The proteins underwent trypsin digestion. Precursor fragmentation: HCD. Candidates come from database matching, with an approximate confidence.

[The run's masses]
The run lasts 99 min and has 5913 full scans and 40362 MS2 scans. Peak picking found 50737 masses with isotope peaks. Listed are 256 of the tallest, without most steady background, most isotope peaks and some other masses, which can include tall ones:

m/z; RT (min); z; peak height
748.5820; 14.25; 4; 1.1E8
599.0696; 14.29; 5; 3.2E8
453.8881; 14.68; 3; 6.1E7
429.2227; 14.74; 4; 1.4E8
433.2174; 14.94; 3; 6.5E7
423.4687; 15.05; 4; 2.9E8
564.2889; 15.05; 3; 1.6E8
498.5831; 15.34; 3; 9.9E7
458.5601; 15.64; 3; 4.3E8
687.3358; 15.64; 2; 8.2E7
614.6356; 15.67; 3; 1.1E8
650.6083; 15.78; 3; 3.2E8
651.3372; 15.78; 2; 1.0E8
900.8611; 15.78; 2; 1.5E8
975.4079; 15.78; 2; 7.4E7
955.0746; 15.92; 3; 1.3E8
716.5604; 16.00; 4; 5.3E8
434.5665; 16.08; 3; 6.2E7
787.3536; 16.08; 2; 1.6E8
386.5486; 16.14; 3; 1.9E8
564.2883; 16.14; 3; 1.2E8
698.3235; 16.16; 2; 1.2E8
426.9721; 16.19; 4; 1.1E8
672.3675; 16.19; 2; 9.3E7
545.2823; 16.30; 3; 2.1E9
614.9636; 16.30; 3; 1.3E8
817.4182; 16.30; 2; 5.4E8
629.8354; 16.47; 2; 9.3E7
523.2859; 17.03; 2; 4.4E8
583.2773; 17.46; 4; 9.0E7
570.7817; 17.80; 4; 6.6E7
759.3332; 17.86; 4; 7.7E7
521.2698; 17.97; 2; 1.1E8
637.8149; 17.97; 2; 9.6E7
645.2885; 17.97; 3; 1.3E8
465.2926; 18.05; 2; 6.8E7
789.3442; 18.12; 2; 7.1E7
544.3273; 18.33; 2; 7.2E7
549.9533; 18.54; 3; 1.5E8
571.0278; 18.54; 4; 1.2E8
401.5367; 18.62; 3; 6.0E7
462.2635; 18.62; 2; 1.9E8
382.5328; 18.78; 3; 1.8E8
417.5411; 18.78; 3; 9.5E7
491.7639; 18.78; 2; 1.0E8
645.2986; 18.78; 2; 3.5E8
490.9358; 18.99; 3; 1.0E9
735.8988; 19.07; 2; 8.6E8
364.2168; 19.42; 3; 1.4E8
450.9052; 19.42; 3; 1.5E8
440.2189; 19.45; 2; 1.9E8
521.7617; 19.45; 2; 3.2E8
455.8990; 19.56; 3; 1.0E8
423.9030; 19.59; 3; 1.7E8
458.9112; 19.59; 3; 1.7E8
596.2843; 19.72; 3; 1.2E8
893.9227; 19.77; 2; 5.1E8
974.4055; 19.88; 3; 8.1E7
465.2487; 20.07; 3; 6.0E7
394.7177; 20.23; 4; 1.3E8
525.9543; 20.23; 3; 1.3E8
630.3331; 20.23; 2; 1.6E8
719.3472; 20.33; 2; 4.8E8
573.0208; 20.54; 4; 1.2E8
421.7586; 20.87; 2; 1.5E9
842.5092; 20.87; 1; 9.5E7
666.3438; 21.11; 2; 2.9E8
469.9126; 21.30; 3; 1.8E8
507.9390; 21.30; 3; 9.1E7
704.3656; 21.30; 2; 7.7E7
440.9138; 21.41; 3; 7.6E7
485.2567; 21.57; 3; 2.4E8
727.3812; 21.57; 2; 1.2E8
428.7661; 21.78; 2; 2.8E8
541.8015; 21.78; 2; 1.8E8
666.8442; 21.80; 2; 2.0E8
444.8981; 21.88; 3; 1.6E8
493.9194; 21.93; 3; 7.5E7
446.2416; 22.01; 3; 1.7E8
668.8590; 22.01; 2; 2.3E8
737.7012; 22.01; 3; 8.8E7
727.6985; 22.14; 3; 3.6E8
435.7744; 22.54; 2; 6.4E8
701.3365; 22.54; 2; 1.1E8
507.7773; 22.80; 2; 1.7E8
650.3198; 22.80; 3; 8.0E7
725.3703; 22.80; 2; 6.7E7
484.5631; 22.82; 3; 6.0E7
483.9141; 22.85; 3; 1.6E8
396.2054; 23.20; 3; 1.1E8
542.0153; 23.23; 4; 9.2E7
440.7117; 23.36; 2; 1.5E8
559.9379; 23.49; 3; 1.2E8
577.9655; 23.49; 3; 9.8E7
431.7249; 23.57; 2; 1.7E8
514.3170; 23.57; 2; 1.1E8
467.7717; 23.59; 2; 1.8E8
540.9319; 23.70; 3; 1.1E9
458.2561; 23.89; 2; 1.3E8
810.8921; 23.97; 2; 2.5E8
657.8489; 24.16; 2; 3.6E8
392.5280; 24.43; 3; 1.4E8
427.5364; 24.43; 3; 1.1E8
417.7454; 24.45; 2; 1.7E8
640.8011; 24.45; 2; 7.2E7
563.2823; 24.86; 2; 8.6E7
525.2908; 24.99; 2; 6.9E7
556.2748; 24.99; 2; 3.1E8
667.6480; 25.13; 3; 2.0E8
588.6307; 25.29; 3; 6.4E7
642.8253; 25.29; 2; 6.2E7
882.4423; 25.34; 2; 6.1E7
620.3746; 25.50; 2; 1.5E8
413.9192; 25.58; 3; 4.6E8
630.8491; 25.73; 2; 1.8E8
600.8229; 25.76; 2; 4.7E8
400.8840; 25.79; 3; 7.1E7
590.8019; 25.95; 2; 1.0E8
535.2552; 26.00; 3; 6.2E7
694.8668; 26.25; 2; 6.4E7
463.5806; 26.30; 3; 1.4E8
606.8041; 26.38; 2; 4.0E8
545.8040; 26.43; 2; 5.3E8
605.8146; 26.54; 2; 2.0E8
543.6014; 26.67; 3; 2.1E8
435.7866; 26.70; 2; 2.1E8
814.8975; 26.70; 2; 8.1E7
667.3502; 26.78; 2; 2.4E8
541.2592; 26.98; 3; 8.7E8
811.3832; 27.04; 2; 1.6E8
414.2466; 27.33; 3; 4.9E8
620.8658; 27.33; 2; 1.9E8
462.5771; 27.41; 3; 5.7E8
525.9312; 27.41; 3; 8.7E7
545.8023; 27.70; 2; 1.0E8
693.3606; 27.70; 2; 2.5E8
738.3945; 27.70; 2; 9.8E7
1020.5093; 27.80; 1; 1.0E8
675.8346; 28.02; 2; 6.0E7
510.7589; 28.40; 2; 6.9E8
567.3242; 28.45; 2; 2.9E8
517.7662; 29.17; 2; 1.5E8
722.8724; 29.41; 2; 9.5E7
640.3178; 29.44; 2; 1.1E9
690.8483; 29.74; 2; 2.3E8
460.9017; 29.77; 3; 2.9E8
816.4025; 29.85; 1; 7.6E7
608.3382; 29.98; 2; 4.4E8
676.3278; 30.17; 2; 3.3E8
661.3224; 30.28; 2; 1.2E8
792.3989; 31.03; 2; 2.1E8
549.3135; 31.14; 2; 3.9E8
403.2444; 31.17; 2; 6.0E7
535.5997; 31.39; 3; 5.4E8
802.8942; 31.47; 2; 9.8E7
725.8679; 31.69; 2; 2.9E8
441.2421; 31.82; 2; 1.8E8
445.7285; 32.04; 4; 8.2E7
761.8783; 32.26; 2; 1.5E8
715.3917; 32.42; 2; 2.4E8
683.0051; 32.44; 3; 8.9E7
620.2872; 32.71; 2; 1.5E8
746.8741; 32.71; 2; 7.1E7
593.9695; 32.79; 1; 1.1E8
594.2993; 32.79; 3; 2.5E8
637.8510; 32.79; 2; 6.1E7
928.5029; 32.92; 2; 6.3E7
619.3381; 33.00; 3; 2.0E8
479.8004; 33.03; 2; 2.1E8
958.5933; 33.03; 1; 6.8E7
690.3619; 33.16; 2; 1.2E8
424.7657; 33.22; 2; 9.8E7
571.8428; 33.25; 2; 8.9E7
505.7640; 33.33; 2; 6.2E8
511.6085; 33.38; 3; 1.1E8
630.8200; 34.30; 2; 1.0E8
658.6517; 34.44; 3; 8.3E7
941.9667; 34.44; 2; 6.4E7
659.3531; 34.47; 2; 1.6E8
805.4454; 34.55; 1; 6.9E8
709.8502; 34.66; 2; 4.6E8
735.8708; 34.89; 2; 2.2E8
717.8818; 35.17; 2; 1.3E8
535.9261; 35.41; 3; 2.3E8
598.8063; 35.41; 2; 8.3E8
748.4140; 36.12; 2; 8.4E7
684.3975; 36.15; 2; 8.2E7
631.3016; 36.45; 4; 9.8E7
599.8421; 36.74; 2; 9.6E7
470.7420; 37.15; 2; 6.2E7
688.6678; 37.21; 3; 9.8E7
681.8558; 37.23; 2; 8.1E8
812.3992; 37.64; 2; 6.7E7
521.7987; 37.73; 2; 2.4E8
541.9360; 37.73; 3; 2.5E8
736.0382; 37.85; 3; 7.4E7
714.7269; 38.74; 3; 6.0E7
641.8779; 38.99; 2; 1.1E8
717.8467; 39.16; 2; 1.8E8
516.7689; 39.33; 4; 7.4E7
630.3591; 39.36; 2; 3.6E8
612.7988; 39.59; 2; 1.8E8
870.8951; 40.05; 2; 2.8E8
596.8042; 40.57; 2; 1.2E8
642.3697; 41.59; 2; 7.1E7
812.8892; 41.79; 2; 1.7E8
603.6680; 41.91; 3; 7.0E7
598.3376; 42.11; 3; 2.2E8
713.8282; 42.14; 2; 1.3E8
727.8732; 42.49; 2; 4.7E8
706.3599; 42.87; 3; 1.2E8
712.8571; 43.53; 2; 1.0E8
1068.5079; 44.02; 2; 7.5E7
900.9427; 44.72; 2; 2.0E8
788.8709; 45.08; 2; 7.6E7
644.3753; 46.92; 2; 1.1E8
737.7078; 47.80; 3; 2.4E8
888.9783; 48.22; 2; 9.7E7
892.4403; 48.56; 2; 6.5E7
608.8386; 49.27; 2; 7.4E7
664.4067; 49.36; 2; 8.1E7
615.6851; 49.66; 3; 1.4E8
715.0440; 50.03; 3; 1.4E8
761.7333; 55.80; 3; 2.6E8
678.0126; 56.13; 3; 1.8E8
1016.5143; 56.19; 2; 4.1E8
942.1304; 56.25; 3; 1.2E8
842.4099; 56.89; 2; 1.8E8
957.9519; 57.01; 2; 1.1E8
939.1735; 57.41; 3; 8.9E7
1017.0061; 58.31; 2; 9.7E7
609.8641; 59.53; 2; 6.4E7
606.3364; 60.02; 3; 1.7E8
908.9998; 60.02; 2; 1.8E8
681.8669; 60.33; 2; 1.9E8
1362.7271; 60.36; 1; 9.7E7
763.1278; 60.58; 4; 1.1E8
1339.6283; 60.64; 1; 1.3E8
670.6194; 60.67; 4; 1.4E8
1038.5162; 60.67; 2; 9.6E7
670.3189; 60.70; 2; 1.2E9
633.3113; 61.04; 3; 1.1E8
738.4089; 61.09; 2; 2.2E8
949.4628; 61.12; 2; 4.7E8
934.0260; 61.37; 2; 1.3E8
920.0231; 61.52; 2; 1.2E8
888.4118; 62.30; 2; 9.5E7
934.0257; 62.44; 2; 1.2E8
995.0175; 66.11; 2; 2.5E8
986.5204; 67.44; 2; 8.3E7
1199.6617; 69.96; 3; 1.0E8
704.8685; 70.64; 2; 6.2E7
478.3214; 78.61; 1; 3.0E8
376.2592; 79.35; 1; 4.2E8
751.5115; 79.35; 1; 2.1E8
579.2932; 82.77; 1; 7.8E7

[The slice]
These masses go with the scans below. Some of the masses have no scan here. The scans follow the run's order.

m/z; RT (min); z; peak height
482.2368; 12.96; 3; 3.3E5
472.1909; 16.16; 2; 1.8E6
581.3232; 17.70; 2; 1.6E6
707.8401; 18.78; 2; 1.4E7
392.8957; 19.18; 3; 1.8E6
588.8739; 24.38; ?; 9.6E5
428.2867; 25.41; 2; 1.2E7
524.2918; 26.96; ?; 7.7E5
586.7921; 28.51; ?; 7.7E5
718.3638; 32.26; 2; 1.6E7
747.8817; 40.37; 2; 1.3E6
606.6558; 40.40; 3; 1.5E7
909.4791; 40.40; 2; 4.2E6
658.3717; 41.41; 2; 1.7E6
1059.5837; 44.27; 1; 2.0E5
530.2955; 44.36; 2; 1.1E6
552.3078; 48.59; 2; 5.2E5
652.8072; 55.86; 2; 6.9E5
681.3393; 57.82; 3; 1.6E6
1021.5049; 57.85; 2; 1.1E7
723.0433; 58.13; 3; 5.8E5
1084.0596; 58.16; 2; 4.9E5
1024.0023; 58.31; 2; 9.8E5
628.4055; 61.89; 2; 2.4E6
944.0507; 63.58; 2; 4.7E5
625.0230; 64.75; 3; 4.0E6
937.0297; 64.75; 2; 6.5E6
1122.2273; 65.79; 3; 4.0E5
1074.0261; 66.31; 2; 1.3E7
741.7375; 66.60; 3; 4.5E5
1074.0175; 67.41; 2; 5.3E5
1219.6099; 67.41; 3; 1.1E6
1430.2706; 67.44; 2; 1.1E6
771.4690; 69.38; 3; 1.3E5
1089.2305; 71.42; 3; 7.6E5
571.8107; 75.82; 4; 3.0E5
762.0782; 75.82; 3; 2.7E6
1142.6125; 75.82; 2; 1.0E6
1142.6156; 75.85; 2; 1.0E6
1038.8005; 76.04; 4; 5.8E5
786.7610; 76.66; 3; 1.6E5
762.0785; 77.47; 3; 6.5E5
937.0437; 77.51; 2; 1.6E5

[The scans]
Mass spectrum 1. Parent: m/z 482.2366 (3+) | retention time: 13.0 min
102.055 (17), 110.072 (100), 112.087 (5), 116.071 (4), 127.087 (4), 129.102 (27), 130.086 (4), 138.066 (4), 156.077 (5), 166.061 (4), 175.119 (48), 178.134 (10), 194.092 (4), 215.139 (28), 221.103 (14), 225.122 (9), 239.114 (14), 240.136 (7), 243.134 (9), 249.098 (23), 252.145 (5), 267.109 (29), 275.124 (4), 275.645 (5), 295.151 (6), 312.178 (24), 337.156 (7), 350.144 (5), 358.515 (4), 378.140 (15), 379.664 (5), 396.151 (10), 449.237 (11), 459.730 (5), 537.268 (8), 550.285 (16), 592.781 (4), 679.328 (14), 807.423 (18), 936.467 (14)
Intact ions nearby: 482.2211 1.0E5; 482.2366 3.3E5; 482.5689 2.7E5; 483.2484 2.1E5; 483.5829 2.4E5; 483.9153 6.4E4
Peak labels: 110.072 (Imm-H) | 175.119 (y(1)) | 267.109 (internal EH) | 215.139 (a(2)) | 312.178 (y(2)) | 249.098 (internal EH-H2O) | 807.423 (y(6)) | 102.055 (Imm-E) | 550.285 (y(4)) | 378.140 (internal EEH-H2O) | 221.103 (internal TH-H2O) | 936.467 (y(7)) | 239.114 (internal TH) | 679.328 (y(5)) | 449.237 (y(3)) | 396.151 (internal EEH) | 243.134 (b(2)) | 225.122 (y(3)^2) | 537.268 (y(8)^2) | 295.151 (y(2)-NH3) | 459.730 (y(7)-H2O^2) | 275.645 (y(4)^2) | 112.087 (Imm-R-NH3) | 592.781 (y(9)-H2O^2) | 275.124 (internal HH) | 358.515 (y(8)^3)
Top candidate: LEEHEKETHHR
ID confidence: near certain
Close rivals: none in contention

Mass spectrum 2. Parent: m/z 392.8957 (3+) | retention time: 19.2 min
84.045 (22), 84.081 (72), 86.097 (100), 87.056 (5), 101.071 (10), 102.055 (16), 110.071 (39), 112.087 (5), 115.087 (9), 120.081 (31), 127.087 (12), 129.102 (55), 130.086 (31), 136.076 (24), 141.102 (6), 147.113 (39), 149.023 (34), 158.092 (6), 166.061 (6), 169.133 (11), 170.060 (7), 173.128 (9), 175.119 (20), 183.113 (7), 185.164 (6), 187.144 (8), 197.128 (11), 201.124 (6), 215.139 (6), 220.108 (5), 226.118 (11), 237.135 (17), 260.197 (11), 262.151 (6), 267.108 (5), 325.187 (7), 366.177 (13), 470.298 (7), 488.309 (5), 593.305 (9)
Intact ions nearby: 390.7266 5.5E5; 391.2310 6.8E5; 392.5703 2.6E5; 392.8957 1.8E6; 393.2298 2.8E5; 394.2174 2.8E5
Peak labels: 86.097 (Imm-L/I) | 84.081 (Imm-K-NH3) | 129.102 (y(1)-H2O) | 110.071 (Imm-H) | 147.113 (y(1)) | 130.086 (y(1)-NH3) | 84.045 (Imm-E-H2O) | 237.135 (b(2)) | 102.055 (Imm-E) | 366.177 (b(3)) | 260.197 (y(2)) | 101.071 (Imm-Q) | 593.305 (b(6)) | 470.298 (y(4)-NH3) | 325.187 (internal PQV)
Top candidate: VHELGGPQVLK
ID confidence: near certain
Close rivals: none in contention

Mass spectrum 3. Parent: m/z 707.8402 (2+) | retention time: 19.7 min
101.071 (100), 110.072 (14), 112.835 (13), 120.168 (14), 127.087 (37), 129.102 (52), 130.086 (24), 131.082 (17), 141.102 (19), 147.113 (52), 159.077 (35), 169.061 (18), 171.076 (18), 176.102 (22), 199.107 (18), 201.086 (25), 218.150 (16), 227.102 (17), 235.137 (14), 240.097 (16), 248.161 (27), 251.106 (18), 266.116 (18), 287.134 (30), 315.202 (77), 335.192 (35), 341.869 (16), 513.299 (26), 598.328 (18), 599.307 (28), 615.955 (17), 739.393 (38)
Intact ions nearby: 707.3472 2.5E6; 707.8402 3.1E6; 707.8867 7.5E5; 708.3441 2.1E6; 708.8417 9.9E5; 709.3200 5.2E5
Peak labels: 101.071 (Imm-Q) | 129.102 (y(1)-H2O) | 147.113 (y(1)) | 335.192 (y(3)) | 159.077 (b(2)) | 287.134 (b(3)) | 599.307 (y(5)) | 248.161 (y(2)) | 130.086 (y(1)-NH3) | 131.082 (a(2))
Top candidate: TGQAETLDYTSTK
ID confidence: near certain
Close rivals: none in contention

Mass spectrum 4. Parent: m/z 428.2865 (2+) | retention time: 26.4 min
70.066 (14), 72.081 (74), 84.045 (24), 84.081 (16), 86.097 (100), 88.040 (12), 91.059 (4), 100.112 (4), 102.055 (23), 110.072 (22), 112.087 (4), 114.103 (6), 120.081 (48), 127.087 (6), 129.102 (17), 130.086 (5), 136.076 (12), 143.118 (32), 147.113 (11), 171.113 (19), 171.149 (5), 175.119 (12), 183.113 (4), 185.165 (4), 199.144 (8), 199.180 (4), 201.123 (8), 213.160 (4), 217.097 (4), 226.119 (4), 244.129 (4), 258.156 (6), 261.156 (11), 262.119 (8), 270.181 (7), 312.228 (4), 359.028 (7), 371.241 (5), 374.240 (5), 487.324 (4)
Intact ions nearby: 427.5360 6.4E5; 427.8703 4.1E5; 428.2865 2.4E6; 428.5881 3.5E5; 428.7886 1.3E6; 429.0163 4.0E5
Peak labels: 86.097 (Imm-L/I) | 72.081 (Imm-V) | 143.118 (a(2)) | 171.113 (b(2)) | 129.102 (y(1)-H2O) | 84.081 (Imm-K-NH3) | 261.156 (y(2)) | 147.113 (y(1)) | 199.144 (internal VV) | 270.181 (b(3)) | 130.086 (y(1)-NH3) | 171.149 (internal VV-CO) | 374.240 (y(3)) | 312.228 (internal VVL) | 213.160 (internal VL) | 487.324 (y(4)) | 185.165 (internal VL-CO) | 244.129 (y(2)-NH3)
Top candidate: VAVVLLNK
ID confidence: near certain
Close rivals: none in contention

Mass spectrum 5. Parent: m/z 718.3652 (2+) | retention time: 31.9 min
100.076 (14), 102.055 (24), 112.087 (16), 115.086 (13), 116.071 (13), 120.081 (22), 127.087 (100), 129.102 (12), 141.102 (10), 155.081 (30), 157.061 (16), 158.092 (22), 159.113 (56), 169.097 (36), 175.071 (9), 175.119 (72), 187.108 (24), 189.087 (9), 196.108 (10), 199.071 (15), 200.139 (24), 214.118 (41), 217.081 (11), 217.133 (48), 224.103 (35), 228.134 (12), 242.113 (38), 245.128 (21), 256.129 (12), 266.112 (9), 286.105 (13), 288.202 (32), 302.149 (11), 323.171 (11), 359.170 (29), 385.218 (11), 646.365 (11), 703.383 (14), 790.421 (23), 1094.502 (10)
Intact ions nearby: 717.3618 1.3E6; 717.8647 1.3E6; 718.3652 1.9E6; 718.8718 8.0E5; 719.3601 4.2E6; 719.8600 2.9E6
Peak labels: 175.119 (y(1)) | 242.113 (internal SGP) | 224.103 (internal SGP-H2O) | 288.202 (y(2)) | 359.170 (internal PFN) | 102.055 (Imm-E) | 790.421 (y(7)) | 158.092 (y(1)-NH3) | 120.081 (Imm-F) | 112.087 (Imm-R-NH3) | 703.383 (y(6)) | 385.218 (y(3)-NH3) | 646.365 (y(5)) | 302.149 (internal GPF)
Top candidate: RSVSSESGPFNLR
ID confidence: very likely
Close rivals: none in contention

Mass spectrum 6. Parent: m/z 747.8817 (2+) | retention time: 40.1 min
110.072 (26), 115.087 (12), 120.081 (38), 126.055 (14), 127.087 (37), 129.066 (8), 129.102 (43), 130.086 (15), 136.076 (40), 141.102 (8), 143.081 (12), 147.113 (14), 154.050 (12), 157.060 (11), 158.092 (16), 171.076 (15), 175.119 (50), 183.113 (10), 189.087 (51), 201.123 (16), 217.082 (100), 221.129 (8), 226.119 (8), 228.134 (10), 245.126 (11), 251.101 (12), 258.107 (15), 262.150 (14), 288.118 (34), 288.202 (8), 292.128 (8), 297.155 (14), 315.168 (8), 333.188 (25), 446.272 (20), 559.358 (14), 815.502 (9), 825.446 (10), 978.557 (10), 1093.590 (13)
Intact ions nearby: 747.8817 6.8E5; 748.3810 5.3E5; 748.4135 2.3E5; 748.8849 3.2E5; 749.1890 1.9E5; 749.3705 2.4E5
Peak labels: none
Top candidate: none found

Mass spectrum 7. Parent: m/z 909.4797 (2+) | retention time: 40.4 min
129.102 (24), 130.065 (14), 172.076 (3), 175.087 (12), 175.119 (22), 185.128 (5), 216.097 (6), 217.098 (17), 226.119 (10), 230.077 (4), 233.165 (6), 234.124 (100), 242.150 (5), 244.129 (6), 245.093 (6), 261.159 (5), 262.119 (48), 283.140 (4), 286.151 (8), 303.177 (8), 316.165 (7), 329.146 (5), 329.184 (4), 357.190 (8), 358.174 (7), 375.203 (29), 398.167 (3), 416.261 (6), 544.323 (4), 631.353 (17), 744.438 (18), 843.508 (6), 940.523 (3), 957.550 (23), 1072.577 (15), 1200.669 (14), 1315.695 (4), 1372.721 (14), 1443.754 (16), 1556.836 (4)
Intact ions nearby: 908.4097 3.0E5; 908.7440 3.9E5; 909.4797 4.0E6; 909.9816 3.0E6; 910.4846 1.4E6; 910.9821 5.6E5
Peak labels: 234.124 (a(2)) | 262.119 (b(2)) | 375.203 (b(3)) | 957.550 (y(8)) | 175.119 (y(1)) | 744.438 (y(6)) | 631.353 (y(5)) | 1443.754 (y(13)) | 1072.577 (y(9)) | 1200.669 (y(10)) | 1372.721 (y(12)) | 286.151 (y(2)-NH3) | 303.177 (y(2)) | 357.190 (b(3)-H2O) | 358.174 (b(3)-NH3) | 216.097 (internal SQ) | 245.093 (b(2)-NH3) | 843.508 (y(7)) | 416.261 (y(3)) | 244.129 (internal DK) | 233.165 (internal FL-CO) | 185.128 (internal LA) | 329.146 (internal DNV) | 242.150 (internal QI) | 261.159 (internal FL) | 230.077 (internal DN) | 544.323 (y(4)) | 1315.695 (y(11)) | 329.184 (internal ISQ) | 1556.836 (y(14)) | 940.523 (y(8)-NH3)
Top candidate: NFLAGDKDNVISQIQR
ID confidence: near certain
Close rivals: none in contention

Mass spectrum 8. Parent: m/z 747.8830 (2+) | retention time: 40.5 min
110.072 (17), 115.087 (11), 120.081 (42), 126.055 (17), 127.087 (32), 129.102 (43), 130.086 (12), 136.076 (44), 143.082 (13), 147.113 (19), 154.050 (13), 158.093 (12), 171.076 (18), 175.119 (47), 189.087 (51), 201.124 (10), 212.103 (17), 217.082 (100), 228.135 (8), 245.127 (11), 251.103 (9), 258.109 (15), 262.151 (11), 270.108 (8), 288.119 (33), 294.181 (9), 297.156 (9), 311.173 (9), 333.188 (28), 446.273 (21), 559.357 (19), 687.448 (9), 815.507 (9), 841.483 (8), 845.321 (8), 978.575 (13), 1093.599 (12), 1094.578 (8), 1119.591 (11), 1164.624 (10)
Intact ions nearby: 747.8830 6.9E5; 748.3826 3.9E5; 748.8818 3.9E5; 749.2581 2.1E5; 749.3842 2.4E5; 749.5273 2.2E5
Peak labels: none
Top candidate: unidentified

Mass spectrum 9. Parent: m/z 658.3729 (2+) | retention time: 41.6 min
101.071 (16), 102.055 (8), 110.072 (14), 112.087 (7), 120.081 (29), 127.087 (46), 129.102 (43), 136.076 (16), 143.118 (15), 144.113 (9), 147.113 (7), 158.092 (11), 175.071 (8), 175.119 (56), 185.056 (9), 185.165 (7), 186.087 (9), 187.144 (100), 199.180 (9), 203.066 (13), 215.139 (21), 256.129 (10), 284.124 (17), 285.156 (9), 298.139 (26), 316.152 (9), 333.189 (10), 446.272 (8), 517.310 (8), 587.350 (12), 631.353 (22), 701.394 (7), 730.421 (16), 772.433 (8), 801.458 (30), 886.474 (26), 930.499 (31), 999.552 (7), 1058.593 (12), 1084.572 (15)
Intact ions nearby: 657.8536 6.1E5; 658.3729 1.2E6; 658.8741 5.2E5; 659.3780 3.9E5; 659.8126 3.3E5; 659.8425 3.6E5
Peak labels: 187.144 (a(2)) | 175.119 (y(1)) | 930.499 (y(9)) | 801.458 (y(8)) | 631.353 (y(6)) | 215.139 (b(2)) | 730.421 (y(7)) | 1084.572 (y(10)-NH3) | 158.092 (y(1)-NH3) | 333.189 (y(3)) | 285.156 (internal AVN) | 186.087 (internal NA) | 517.310 (y(5)) | 446.272 (y(4)) | 102.055 (Imm-E) | 112.087 (Imm-R-NH3)
Top candidate: TIK(+43.01)EAVNALASR
ID confidence: likely
Close rivals: (+43.01)-TIKEAVNALASR (long shot)

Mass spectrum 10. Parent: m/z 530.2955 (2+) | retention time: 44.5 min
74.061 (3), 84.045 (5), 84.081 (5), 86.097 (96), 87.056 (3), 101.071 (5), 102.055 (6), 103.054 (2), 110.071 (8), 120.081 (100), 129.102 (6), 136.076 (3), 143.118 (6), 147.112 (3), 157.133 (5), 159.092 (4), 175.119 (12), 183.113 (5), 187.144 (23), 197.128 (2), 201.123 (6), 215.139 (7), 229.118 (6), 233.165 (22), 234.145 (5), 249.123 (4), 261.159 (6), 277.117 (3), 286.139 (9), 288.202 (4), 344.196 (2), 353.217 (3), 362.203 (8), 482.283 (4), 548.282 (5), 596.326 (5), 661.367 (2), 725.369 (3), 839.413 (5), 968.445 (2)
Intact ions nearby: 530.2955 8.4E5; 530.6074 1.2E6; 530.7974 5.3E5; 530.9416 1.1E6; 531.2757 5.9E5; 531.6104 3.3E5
Peak labels: 86.097 (Imm-L/I) | 286.139 (b(3)) | 362.203 (y(4)) | 201.123 (a(2)) | 129.102 (y(1)-H2O) | 229.118 (b(2)) | 84.081 (Imm-K-NH3) | 548.282 (y(5)) | 234.145 (y(2)) | 159.092 (Imm-W) | 147.112 (y(1)) | 661.367 (y(6)) | 344.196 (y(4)-H2O)
Top candidate: LDGLLWGASK
ID confidence: near certain
Close rivals: none in contention
Probably co-isolated: FLTLFENENGHIR (3+), giving 175.119 (y(1)) | 261.159 (b(2)) | 288.202 (y(2)) | 482.283 (y(4)) | 596.326 (y(5)) | 725.369 (y(6)) | 839.413 (y(7))

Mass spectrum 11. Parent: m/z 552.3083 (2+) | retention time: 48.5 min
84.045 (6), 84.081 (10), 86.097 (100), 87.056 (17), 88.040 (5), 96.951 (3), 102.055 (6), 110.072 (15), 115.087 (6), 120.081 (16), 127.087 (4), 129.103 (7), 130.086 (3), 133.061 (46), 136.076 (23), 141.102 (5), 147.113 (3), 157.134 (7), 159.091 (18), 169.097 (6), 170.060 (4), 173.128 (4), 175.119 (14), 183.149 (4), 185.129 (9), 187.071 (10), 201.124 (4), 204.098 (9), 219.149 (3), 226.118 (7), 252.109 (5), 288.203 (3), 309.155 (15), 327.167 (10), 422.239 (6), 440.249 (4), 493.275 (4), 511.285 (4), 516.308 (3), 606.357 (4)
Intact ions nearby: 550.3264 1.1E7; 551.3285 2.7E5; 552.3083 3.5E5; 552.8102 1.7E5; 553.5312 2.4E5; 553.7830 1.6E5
Peak labels: 86.097 (Imm-L/I) | 133.061 (y(1)) | 136.076 (Imm-Y) | 87.056 (Imm-N) | 187.071 (y(2)-NH3) | 327.167 (internal PAGT) | 185.129 (internal IA) | 204.098 (y(2)) | 157.134 (internal IA-CO) | 226.118 (internal PAG) | 422.239 (b(5)-H2O) | 169.097 (internal PA) | 141.102 (internal PA-CO) | 183.149 (a(2)) | 511.285 (internal PAGTIA) | 440.249 (b(5)) | 606.357 (b(7)-H2O)
Top candidate: LPAGTIAYLAN
ID confidence: toss-up
Close rivals: none in contention

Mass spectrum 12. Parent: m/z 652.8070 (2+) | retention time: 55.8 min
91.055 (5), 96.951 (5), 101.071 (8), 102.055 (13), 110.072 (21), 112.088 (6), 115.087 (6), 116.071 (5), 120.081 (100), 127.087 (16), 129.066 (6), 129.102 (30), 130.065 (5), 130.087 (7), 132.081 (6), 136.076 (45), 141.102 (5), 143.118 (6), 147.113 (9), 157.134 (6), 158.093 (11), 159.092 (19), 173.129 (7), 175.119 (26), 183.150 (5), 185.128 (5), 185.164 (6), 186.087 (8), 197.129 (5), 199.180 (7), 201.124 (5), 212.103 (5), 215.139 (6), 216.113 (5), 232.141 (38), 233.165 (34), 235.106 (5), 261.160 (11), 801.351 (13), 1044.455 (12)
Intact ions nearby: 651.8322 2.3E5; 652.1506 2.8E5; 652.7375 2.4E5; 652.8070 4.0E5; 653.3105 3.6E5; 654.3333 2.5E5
Peak labels: 120.081 (Imm-F) | 136.076 (Imm-Y) | 232.141 (y(2)) | 233.165 (a(2)) | 175.119 (y(1)) | 159.092 (Imm-W) | 801.351 (y(7)) | 1044.455 (y(9)) | 261.160 (b(2)) | 158.093 (y(1)-NH3) | 112.088 (Imm-R-NH3) | 235.106 (internal YA)
Top candidate: LFGWGYYADGR
ID confidence: very likely
Close rivals: none in contention

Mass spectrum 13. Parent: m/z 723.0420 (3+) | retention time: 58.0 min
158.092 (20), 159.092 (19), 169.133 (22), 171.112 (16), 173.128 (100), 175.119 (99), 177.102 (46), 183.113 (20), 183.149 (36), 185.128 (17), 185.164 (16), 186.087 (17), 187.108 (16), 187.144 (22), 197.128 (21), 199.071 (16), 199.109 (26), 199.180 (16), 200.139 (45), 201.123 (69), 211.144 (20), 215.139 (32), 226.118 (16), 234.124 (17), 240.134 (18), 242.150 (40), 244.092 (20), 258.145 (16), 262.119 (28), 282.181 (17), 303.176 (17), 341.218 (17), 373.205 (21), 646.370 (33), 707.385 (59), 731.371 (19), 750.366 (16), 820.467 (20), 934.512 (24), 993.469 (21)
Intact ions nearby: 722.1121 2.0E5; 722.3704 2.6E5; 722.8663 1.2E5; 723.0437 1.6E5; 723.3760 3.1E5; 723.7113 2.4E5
Peak labels: 173.128 (a(2)) | 175.119 (y(1)) | 201.123 (b(2)) | 707.385 (y(6)) | 934.512 (y(8)) | 820.467 (y(7)) | 158.092 (y(1)-NH3) | 183.113 (b(2)-H2O) | 282.181 (internal PIA)
Top candidate: TVSSSPIASGQAFNIGNYVVR
ID confidence: very likely
Close rivals: none in contention

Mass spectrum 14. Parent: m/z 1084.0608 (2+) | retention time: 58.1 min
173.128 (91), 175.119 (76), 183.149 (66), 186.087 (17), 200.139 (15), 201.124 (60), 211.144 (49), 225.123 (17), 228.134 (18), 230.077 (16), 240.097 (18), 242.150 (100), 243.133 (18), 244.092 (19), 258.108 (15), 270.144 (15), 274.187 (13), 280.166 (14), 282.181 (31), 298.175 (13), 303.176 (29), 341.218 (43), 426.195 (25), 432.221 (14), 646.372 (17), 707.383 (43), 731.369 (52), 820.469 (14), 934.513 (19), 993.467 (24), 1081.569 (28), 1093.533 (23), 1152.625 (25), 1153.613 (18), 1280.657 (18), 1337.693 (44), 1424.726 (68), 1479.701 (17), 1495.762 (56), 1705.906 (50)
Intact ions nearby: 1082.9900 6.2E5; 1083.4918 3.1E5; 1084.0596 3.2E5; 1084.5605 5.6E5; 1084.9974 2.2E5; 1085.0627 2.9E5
The same neutral mass as scan 13, at another charge and at about the same time. The peaks in common include scan 13's b(2), y(1), y(6), y(7) and y(8).
Peak labels: 173.128 (a(2)) | 175.119 (y(1)) | 1424.726 (y(13)) | 183.149 (internal PI-CO) | 201.124 (b(2)) | 1495.762 (y(14)) | 1705.906 (y(16)) | 211.144 (internal PI) | 1337.693 (y(12)) | 707.383 (y(6)) | 282.181 (internal PIA) | 1081.569 (y(9)) | 1152.625 (y(10)) | 934.513 (y(8)) | 228.134 (internal NI) | 186.087 (internal GQ) | 200.139 (internal NI-CO) | 270.144 (b(3)-H2O) | 280.166 (internal SPI-H2O) | 820.469 (y(7)) | 432.221 (internal FNIG) | 298.175 (internal SPI) | 274.187 (y(2))
Top candidate: TVSSSPIASGQAFNIGNYVVR
ID confidence: near certain
Close rivals: none in contention

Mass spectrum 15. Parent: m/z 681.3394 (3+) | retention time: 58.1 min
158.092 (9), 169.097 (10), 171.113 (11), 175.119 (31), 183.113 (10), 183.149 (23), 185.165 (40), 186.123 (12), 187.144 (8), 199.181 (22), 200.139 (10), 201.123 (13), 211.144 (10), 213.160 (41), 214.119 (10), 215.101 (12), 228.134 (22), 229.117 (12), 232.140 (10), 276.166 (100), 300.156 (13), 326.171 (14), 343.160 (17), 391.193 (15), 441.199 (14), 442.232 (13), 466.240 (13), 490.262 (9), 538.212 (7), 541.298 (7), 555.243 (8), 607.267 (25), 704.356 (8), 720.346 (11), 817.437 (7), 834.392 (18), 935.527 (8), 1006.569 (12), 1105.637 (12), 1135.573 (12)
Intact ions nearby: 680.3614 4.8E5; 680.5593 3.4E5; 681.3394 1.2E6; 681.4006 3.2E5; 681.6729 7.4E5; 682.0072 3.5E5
Peak labels: 276.166 (y(2)) | 175.119 (y(1)) | 607.267 (y(5)) | 834.392 (y(7)) | 343.160 (internal DLN) | 391.193 (y(3)) | 441.199 (internal PLDD) | 326.171 (internal PLD) | 442.232 (b(4)) | 215.101 (b(2)) | 720.346 (y(6)) | 158.092 (y(1)-NH3) | 555.243 (internal PLDDN) | 541.298 (b(5))
Top candidate: VDLNVPLDDNLNITDDTR
ID confidence: near certain
Close rivals: none in contention

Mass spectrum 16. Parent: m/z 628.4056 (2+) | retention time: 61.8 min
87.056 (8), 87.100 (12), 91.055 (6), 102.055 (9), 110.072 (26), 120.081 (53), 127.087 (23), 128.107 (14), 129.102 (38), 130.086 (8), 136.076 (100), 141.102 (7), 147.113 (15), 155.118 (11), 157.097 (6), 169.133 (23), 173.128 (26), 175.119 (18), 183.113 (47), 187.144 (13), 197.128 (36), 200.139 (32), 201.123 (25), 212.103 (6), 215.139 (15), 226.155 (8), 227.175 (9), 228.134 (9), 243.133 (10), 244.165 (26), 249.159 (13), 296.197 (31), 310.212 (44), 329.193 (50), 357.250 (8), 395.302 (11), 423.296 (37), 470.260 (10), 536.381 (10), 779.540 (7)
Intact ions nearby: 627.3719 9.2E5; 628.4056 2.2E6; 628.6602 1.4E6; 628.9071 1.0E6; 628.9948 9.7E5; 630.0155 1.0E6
Peak labels: 136.076 (Imm-Y) | 183.113 (b(2)-H2O) | 310.212 (internal PVI) | 129.102 (y(1)-H2O) | 423.296 (internal PVIL) | 296.197 (b(3)-H2O) | 244.165 (y(2)) | 173.128 (a(2)) | 201.123 (b(2)) | 147.113 (y(1)) | 536.381 (internal PVILL) | 357.250 (y(3)) | 130.086 (y(1)-NH3) | 226.155 (y(2)-H2O) | 779.540 (y(7))
Top candidate: VTLYPVILLPK
ID confidence: near certain
Close rivals: none in contention

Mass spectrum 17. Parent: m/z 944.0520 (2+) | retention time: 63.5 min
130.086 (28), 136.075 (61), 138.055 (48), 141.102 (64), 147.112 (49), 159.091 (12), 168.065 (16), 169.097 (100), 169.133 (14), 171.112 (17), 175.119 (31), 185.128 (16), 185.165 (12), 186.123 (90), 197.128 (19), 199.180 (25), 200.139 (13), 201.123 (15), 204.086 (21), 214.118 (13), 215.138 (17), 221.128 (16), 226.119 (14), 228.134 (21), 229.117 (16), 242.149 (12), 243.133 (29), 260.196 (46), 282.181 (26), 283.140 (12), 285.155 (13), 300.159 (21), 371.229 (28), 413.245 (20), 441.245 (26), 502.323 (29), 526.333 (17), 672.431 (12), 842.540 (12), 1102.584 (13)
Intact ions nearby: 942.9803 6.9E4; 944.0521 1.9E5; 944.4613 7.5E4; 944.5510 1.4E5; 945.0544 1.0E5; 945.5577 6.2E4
Peak labels: 136.075 (Imm-Y) | 147.112 (y(1)) | 260.196 (y(2)) | 502.323 (y(4)) | 130.086 (y(1)-NH3) | 371.229 (y(3)-H2O) | 171.112 (b(1)) | 526.333 (b(4)) | 1102.584 (b(9)) | 672.431 (y(6)) | 842.540 (y(8)) | 242.149 (internal GLA)
Top candidate: (+57.02)-LLKNIENYGLAVLEIK
ID confidence: toss-up
Close rivals: LLK(+57.02)NIENYGLAVLEIK (long shot)

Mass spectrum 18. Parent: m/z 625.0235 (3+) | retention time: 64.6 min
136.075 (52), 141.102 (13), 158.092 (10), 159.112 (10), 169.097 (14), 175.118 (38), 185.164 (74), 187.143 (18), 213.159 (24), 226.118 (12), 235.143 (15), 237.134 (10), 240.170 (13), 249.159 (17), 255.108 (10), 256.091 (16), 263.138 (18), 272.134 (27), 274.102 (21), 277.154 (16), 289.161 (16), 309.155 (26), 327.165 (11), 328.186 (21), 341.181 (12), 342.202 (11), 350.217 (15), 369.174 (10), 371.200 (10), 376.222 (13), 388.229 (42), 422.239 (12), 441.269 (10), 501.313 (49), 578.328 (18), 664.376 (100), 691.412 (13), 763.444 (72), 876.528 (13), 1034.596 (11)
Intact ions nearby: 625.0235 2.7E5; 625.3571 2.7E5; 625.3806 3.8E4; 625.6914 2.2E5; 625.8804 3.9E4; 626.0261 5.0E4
Peak labels: 664.376 (y(5)) | 185.164 (internal IV-CO) | 763.444 (y(6)) | 136.075 (Imm-Y) | 501.313 (y(4)) | 388.229 (y(3)) | 175.118 (y(1)) | 272.134 (y(2)-NH3) | 213.159 (internal IV) | 274.102 (b(3)) | 263.138 (internal VY) | 249.159 (internal YL-CO) | 277.154 (internal YL) | 289.161 (y(2)) | 256.091 (b(3)-H2O) | 235.143 (internal VY-CO) | 169.097 (internal PA) | 141.102 (internal PA-CO) | 876.528 (y(7)) | 376.222 (internal IVY) | 226.118 (internal PAG) | 327.165 (internal PAGT) | 1034.596 (y(9)) | 369.174 (b(4)-H2O) | 371.200 (y(3)-NH3) | 158.092 (y(1)-NH3)
Top candidate: GDTIK(+43.01)LPAGTIVYLVNR
ID confidence: very likely
Close rivals: none in contention

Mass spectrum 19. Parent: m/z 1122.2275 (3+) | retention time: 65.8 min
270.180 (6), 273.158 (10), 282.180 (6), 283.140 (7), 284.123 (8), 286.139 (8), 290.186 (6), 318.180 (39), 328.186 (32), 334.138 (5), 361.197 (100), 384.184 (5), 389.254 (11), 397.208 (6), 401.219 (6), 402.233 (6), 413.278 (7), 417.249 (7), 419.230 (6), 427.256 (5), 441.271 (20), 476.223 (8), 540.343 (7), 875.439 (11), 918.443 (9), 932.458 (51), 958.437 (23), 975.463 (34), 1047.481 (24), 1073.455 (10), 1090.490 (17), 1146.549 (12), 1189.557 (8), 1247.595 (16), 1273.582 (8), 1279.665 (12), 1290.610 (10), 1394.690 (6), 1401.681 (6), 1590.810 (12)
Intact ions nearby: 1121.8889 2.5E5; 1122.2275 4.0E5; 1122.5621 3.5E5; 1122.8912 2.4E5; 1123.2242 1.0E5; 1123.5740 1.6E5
Peak labels: 361.197 (y(2)) | 932.458 (y(16)^2) | 318.180 (b(3)) | 389.254 (a(4)) | 476.223 (y(3)) | 286.139 (internal VEG) | 417.249 (b(4)) | 270.180 (internal GIV) | 1401.681 (y(25)-NH3^2) | 290.186 (a(3))
Top candidate: FGIVEGLM(+15.99)TTVHSITATQK(+43.01)TVDGPSMKDWR
ID confidence: long shot
Close rivals: FGIVEGLM(+15.99)TTVHSITATQKTVDGPSMK(+43.01)DWR (long shot)

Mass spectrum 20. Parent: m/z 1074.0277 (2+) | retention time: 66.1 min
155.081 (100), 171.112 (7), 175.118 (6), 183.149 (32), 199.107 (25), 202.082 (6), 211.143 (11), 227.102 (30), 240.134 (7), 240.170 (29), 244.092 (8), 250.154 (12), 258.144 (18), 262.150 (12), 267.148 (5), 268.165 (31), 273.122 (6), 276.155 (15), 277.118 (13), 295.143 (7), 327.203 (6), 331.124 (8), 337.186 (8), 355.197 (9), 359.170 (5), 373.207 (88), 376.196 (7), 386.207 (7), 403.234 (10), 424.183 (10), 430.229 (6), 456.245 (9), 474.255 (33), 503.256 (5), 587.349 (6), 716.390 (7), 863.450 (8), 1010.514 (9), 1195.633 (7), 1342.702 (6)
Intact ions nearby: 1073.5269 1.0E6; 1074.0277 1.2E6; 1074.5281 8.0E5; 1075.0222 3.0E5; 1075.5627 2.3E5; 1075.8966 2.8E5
Peak labels: 373.207 (y(3)) | 474.255 (y(4)) | 258.144 (y(2)-H2O) | 276.155 (y(2)) | 355.197 (y(3)-H2O) | 456.245 (y(4)-H2O) | 716.390 (y(6)) | 386.207 (b(4)) | 587.349 (y(5)) | 273.122 (b(3))
Top candidate: GSQISSNNFGKFYEITPEK as its M+1 isotope
ID confidence: very likely
Close rivals: none in contention

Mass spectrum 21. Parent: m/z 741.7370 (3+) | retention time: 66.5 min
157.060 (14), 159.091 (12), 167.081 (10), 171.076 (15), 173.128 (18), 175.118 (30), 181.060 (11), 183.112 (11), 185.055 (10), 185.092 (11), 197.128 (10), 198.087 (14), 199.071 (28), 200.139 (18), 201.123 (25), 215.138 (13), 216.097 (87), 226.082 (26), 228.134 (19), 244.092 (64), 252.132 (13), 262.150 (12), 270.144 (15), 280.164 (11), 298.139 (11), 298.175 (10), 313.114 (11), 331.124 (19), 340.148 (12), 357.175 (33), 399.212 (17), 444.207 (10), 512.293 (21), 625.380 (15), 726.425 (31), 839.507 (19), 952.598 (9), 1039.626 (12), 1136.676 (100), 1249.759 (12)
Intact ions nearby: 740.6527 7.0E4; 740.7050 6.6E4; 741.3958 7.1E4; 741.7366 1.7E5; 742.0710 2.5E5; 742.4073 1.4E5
Peak labels: 1136.676 (y(10)) | 216.097 (a(2)) | 244.092 (b(2)) | 357.175 (b(3)) | 726.425 (y(6)) | 175.118 (y(1)) | 226.082 (b(2)-H2O) | 201.123 (internal LS) | 512.293 (y(4)) | 331.124 (internal N(+0.98)TN) | 228.134 (internal NL) | 839.507 (y(7)) | 200.139 (internal NL-CO) | 173.128 (internal LS-CO) | 399.212 (y(3)) | 625.380 (y(5)) | 215.138 (internal IT) | 1039.626 (y(9)) | 1249.759 (y(11)) | 340.148 (b(3)-NH3) | 262.150 (y(2)) | 313.114 (internal N(+0.98)TN-H2O) | 280.164 (internal LPS-H2O) | 183.112 (internal LS-H2O) | 185.092 (internal PS) | 167.081 (internal PS-H2O) | 197.128 (internal IT-H2O) | 444.207 (b(4)) | 298.175 (internal LPS) | 952.598 (y(8))
Top candidate: NELSSIN(+0.98)TNLPSLITILHSR
ID confidence: toss-up
Close rivals: NELSSINTN(+0.98)LPSLITILHSR (toss-up)

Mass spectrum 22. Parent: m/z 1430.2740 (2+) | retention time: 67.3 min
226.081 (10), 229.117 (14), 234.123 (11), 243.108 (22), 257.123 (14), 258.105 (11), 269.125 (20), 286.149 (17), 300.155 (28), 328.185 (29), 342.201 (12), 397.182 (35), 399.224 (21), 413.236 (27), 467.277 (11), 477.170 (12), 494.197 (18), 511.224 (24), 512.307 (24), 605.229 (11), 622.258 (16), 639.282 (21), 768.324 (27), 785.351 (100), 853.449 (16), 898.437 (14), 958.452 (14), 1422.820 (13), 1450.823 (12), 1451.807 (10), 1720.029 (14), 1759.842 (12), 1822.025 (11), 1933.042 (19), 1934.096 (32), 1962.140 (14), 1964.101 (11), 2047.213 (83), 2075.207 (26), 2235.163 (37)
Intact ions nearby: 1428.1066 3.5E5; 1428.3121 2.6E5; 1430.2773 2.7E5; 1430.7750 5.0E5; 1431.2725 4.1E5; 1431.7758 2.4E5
Peak labels: 785.351 (y(7)) | 2047.213 (a(19)) | 2235.163 (y(20)) | 397.182 (internal PGNQ) | 328.185 (b(3)) | 300.155 (internal DLA) | 413.236 (internal LDLA) | 768.324 (y(7)-NH3) | 2075.207 (b(19)) | 511.224 (internal PGNQN) | 512.307 (b(5)) | 639.282 (internal PGNQNQ) | 269.125 (internal PGN) | 1962.140 (b(18)) | 898.437 (y(8)) | 257.123 (y(2)-H2O) | 342.201 (internal LDL) | 258.105 (y(2)-NH3)
Top candidate: VLDLAIPVNRPGQIQSFLLPGNQNQQ
ID confidence: toss-up
Close rivals: none in contention

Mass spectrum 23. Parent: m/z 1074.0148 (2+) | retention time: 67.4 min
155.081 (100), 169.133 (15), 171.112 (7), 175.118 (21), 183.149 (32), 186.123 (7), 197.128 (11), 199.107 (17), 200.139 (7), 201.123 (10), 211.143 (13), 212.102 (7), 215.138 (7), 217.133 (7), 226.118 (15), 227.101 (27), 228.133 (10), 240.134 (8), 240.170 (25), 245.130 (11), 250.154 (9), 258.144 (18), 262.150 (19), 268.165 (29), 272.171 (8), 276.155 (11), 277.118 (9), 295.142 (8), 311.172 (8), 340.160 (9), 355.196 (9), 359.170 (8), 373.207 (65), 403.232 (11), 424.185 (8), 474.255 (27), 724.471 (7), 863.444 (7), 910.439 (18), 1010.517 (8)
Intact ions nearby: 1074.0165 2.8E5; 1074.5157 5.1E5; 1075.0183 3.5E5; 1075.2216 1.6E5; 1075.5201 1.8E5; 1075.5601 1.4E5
Peak labels: 373.207 (y(3)) | 474.255 (y(4)) | 258.144 (y(2)-H2O) | 276.155 (y(2)) | 355.196 (y(3)-H2O)
Top candidate: GSQ(+0.98)ISSNNFGKFYEITPEK
ID confidence: long shot
Close rivals: GSQISSN(+0.98)NFGKFYEITPEK (long shot); SLTAMETEGNVFRC(+57.02)FKTR (long shot); GSQISSNN(+0.98)FGKFYEITPEK (long shot)

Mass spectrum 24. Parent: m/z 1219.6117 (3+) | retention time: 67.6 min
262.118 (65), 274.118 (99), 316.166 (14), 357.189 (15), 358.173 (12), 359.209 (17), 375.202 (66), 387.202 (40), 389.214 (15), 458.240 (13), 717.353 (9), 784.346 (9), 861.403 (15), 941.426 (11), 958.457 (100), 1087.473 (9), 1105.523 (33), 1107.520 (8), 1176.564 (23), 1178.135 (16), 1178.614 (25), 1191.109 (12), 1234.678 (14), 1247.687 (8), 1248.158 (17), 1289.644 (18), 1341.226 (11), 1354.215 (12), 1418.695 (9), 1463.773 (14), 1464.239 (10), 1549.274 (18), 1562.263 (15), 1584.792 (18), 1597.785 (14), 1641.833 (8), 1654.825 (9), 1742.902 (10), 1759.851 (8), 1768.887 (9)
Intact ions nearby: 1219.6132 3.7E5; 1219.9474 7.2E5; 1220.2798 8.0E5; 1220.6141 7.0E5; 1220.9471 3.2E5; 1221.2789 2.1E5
Peak labels: none
Top candidate: unassigned

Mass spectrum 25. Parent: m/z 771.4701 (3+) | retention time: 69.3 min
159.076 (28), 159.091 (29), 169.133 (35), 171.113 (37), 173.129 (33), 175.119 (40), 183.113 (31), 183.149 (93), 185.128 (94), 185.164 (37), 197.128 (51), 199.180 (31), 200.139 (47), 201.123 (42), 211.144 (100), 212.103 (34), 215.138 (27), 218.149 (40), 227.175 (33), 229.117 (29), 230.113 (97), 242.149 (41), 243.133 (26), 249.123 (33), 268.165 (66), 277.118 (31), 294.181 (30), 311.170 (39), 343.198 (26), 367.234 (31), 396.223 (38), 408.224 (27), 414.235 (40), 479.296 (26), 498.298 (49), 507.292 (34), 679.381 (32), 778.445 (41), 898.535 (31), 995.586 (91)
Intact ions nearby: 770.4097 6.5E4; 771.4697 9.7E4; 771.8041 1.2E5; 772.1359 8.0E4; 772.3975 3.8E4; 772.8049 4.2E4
Peak labels: 185.128 (b(2)) | 995.586 (y(10)) | 268.165 (b(3)-H2O) | 498.298 (y(10)^2) | 200.139 (y(2)-H2O) | 201.123 (y(2)-NH3) | 242.149 (internal AVA) | 414.235 (b(4)) | 218.149 (y(2)) | 311.170 (internal PVN) | 396.223 (b(4)-H2O) | 507.292 (internal PPVNV) | 367.234 (internal PLVG) | 898.535 (y(9)) | 294.181 (internal PPV) | 408.224 (internal PPVN) | 343.198 (y(7)-NH3^2)
Top candidate: ALTQIPLVGPLLTPPVNVTAVAK
ID confidence: toss-up
Close rivals: none in contention

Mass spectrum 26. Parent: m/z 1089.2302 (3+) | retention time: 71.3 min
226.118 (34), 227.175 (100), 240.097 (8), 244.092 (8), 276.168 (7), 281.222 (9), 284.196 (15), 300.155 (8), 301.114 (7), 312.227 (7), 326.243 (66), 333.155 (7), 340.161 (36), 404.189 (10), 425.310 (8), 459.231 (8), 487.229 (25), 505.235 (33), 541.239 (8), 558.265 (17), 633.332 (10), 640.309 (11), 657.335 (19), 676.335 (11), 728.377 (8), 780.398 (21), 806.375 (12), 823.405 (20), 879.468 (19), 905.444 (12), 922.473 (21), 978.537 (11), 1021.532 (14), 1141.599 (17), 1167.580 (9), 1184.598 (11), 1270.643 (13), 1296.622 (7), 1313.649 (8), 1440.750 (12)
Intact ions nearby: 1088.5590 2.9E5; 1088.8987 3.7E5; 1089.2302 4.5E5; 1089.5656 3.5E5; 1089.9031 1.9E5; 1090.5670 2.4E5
Peak labels: 340.161 (internal PQN) | 505.235 (y(4)) | 487.229 (y(4)-H2O) | 780.398 (y(6)) | 879.468 (y(7)) | 1141.599 (y(9)) | 1270.643 (y(10)) | 1440.750 (y(12)) | 905.444 (y(15)-H2O^2) | 978.537 (y(8)) | 404.189 (y(3)) | 633.332 (y(5)) | 300.155 (internal VAE)
Top candidate: VVVPQNFVVAEQAGEEEGLEYVVFKTNDR
ID confidence: very likely
Close rivals: none in contention

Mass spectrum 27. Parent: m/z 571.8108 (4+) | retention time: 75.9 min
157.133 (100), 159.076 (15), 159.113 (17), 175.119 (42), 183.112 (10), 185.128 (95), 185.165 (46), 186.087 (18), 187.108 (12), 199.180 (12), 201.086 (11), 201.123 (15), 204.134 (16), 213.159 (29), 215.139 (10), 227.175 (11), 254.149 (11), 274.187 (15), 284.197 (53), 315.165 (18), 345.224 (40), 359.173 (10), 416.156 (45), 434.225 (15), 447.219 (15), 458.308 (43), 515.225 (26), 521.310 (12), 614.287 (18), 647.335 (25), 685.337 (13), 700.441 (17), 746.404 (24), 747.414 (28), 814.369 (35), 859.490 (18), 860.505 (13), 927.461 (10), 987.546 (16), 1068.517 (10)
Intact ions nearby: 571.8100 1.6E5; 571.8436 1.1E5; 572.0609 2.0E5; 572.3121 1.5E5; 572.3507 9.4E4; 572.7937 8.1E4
Peak labels: 284.197 (internal LAV) | 416.156 (b(3)) | 458.308 (y(4)) | 175.119 (y(1)) | 345.224 (y(3)) | 814.369 (b(7)) | 515.225 (b(4)) | 614.287 (b(5)) | 700.441 (y(6)) | 987.546 (y(9)) | 274.187 (y(2)) | 685.337 (b(6)) | 927.461 (b(8))
Top candidate: DYHVVAEIASVLSAEELLAVR
ID confidence: near certain
Close rivals: none in contention

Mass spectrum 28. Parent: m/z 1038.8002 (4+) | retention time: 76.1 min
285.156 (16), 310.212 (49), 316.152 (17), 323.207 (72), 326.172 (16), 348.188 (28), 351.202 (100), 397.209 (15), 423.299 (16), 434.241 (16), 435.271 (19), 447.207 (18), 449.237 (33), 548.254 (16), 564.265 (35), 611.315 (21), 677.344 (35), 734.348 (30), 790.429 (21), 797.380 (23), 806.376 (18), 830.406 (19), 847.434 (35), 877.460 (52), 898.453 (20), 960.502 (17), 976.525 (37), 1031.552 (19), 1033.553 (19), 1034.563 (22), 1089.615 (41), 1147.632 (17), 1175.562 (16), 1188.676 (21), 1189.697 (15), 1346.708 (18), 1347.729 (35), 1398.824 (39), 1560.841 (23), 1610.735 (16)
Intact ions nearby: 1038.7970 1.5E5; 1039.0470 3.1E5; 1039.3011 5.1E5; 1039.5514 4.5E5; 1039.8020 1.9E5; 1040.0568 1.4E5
Peak labels: 351.202 (internal PPGV) | 877.460 (y(8)) | 310.212 (internal PLV) | 1089.615 (y(10)) | 1398.824 (y(13)) | 976.525 (y(9)) | 564.265 (y(5)) | 847.434 (b(7)) | 677.344 (y(6)) | 449.237 (y(4)) | 734.348 (b(6)) | 348.188 (y(3)) | 790.429 (y(7)) | 611.315 (internal PPGVPY) | 1188.676 (y(11)) | 830.406 (b(7)-NH3) | 1031.552 (b(9)) | 960.502 (b(8)) | 434.241 (b(3)) | 423.299 (internal PLVI) | 548.254 (internal PYWT)
Top candidate: YVK(+43.01)QGDLIAIPPGVPYWTYNYGNTPLVIVSLLDTSNK
ID confidence: toss-up
Close rivals: none in contention

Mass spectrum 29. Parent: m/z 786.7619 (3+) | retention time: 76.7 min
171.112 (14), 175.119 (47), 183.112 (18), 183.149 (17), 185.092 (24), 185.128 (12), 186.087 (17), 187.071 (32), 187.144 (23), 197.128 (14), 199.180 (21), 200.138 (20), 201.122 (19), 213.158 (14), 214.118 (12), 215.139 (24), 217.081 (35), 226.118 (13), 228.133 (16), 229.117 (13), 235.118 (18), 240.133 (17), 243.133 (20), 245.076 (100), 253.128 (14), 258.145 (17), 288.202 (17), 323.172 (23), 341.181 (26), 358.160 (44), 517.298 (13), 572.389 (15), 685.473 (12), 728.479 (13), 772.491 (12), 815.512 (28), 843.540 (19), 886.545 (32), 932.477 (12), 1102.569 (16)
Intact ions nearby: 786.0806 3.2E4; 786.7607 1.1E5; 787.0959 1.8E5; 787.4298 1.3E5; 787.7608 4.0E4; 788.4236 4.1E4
Peak labels: 245.076 (b(2)) | 175.119 (y(1)) | 358.160 (b(3)) | 217.081 (a(2)) | 886.545 (y(8)) | 815.512 (y(7)) | 240.133 (internal VAS-H2O) | 258.145 (internal VAS) | 288.202 (y(2)) | 572.389 (y(4)) | 728.479 (y(6))
Top candidate: DELLEAAGELFANVASGVLK(+43.01)IR
ID confidence: toss-up
Close rivals: none in contention

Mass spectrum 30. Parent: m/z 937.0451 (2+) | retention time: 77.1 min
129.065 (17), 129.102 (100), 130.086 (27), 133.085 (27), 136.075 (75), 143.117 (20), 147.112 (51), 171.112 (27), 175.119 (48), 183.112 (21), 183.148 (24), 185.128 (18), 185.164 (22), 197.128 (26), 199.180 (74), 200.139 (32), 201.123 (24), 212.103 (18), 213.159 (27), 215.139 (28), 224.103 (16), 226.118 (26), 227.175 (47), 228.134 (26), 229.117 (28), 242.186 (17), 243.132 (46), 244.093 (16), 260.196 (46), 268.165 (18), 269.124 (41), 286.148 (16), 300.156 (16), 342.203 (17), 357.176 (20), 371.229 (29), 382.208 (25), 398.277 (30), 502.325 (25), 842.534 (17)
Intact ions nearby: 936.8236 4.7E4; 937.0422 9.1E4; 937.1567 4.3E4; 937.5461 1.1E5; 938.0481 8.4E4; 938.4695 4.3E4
Peak labels: 129.102 (y(1)-H2O) | 136.075 (Imm-Y) | 199.180 (a(2)) | 147.112 (y(1)) | 227.175 (b(2)) | 260.196 (y(2)) | 398.277 (b(3)) | 371.229 (y(3)-H2O) | 130.086 (y(1)-NH3) | 502.325 (y(4)) | 357.176 (internal NIE) | 342.203 (internal VLE) | 842.534 (y(8)) | 242.186 (y(2)-H2O)
Top candidate: LLK(+43.01)NIENYGLAVLEIK
ID confidence: long shot
Close rivals: none in contention

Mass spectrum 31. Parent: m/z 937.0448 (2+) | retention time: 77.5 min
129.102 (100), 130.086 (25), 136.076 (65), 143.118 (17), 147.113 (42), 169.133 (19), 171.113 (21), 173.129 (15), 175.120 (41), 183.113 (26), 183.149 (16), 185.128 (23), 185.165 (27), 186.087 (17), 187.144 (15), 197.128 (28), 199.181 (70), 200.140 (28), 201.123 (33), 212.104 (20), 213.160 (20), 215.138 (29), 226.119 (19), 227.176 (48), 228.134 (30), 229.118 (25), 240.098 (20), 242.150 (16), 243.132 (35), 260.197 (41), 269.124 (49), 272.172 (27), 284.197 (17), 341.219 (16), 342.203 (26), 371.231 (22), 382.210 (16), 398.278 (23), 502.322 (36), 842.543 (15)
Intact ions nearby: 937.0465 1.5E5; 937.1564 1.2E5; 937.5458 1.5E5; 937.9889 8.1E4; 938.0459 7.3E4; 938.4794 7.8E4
Peak labels: 129.102 (y(1)-H2O) | 199.181 (a(2)) | 136.076 (Imm-Y) | 227.176 (b(2)) | 147.113 (y(1)) | 260.197 (y(2)) | 502.322 (y(4)) | 342.203 (internal VLE) | 130.086 (y(1)-NH3) | 398.278 (b(3)) | 371.231 (y(3)-H2O) | 284.197 (internal LAV) | 242.150 (internal GLA) | 341.219 (internal GLAV) | 842.543 (y(8))
Top candidate: LLK(+43.01)NIENYGLAVLEIK
ID confidence: long shot
Close rivals: none in contention

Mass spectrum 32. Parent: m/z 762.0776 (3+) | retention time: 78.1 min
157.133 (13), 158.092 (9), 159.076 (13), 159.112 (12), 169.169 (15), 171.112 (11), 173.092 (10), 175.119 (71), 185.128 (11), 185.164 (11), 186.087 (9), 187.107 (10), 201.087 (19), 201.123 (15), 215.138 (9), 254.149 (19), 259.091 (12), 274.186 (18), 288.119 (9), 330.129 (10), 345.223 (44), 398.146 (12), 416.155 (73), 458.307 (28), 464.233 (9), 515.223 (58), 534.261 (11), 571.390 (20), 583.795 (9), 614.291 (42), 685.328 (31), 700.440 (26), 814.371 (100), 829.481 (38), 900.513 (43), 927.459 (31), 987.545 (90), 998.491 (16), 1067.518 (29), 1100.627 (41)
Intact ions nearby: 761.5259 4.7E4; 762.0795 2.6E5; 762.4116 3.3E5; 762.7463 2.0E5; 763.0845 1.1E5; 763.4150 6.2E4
The same neutral mass as scan 27, at another charge, but 2 min later. Recurring here: scan 27's b(7), b(8), y(1), y(2), y(3), y(4), y(6) and y(9).
Peak labels: 814.371 (b(7)) | 987.545 (y(9)) | 416.155 (b(3)) | 175.119 (y(1)) | 515.223 (b(4)) | 345.223 (y(3)) | 900.513 (y(8)) | 614.291 (b(5)) | 1100.627 (y(10)) | 829.481 (y(7)) | 685.328 (b(6)) | 927.459 (b(8)) | 1067.518 (b(10)-H2O) | 458.307 (y(4)) | 700.440 (y(6)) | 571.390 (y(5)) | 201.087 (internal AE) | 274.186 (y(2)) | 998.491 (b(9)) | 201.123 (internal LS) | 157.133 (internal IA-CO) | 159.076 (internal AS) | 259.091 (internal EE) | 159.112 (internal SV-CO) | 398.146 (b(3)-H2O) | 534.261 (b(10)-H2O^2) | 185.128 (internal IA) | 171.112 (internal VA) | 187.107 (internal SV) | 330.129 (internal AEE) | 173.092 (internal AE-CO) | 288.119 (internal SAE) | 464.233 (b(8)^2) | 583.795 (b(11)-H2O^2) | 158.092 (y(1)-NH3)
Top candidate: DYHVVAEIASVLSAEELLAVR
ID confidence: near certain
Close rivals: none in contention

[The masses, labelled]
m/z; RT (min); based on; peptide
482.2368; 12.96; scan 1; LEEHEKETHHR
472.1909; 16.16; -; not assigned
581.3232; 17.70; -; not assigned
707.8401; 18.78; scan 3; TGQAETLDYTSTK
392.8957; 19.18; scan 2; VHELGGPQVLK
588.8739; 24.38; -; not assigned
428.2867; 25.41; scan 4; VAVVLLNK
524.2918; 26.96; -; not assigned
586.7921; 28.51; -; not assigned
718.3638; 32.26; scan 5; RSVSSESGPFNLR
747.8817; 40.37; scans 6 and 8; not assigned
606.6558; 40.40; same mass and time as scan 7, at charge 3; NFLAGDKDNVISQIQR
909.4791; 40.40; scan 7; NFLAGDKDNVISQIQR
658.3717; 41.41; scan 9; TIK(+43.01)EAVNALASR (site uncertain)
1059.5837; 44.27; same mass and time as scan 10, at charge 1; LDGLLWGASK
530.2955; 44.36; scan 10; LDGLLWGASK
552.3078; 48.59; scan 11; LPAGTIAYLAN (uncertain)
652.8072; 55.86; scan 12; LFGWGYYADGR
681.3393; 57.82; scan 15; VDLNVPLDDNLNITDDTR
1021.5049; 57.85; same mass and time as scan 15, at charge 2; VDLNVPLDDNLNITDDTR
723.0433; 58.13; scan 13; TVSSSPIASGQAFNIGNYVVR
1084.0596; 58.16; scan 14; TVSSSPIASGQAFNIGNYVVR
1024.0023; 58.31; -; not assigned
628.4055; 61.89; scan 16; VTLYPVILLPK
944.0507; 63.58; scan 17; (+57.02)-LLKNIENYGLAVLEIK (site uncertain)
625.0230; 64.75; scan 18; GDTIK(+43.01)LPAGTIVYLVNR
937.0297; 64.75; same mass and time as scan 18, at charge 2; GDTIK(+43.01)LPAGTIVYLVNR
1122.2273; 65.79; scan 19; FGIVEGLM(+15.99)TTVHSITATQK(+43.01)TVDGPSMKDWR (only a guess)
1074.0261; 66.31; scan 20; GSQISSNNFGKFYEITPEK as its M+1 isotope
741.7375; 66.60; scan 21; NELSSIN(+0.98)TNLPSLITILHSR (site uncertain)
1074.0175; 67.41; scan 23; GSQ(+0.98)ISSNNFGKFYEITPEK (only a guess)
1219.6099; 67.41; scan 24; not assigned
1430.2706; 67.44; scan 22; VLDLAIPVNRPGQIQSFLLPGNQNQQ (uncertain)
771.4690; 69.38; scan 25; ALTQIPLVGPLLTPPVNVTAVAK (uncertain)
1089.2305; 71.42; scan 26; VVVPQNFVVAEQAGEEEGLEYVVFKTNDR
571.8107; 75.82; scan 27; DYHVVAEIASVLSAEELLAVR
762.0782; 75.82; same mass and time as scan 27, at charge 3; DYHVVAEIASVLSAEELLAVR
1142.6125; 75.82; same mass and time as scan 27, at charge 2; DYHVVAEIASVLSAEELLAVR
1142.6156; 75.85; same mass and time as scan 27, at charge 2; DYHVVAEIASVLSAEELLAVR
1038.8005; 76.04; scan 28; YVK(+43.01)QGDLIAIPPGVPYWTYNYGNTPLVIVSLLDTSNK (only a guess)
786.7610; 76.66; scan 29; DELLEAAGELFANVASGVLK(+43.01)IR (only a guess)
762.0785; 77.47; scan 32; DYHVVAEIASVLSAEELLAVR
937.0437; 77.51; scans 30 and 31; LLK(+43.01)NIENYGLAVLEIK (only a guess)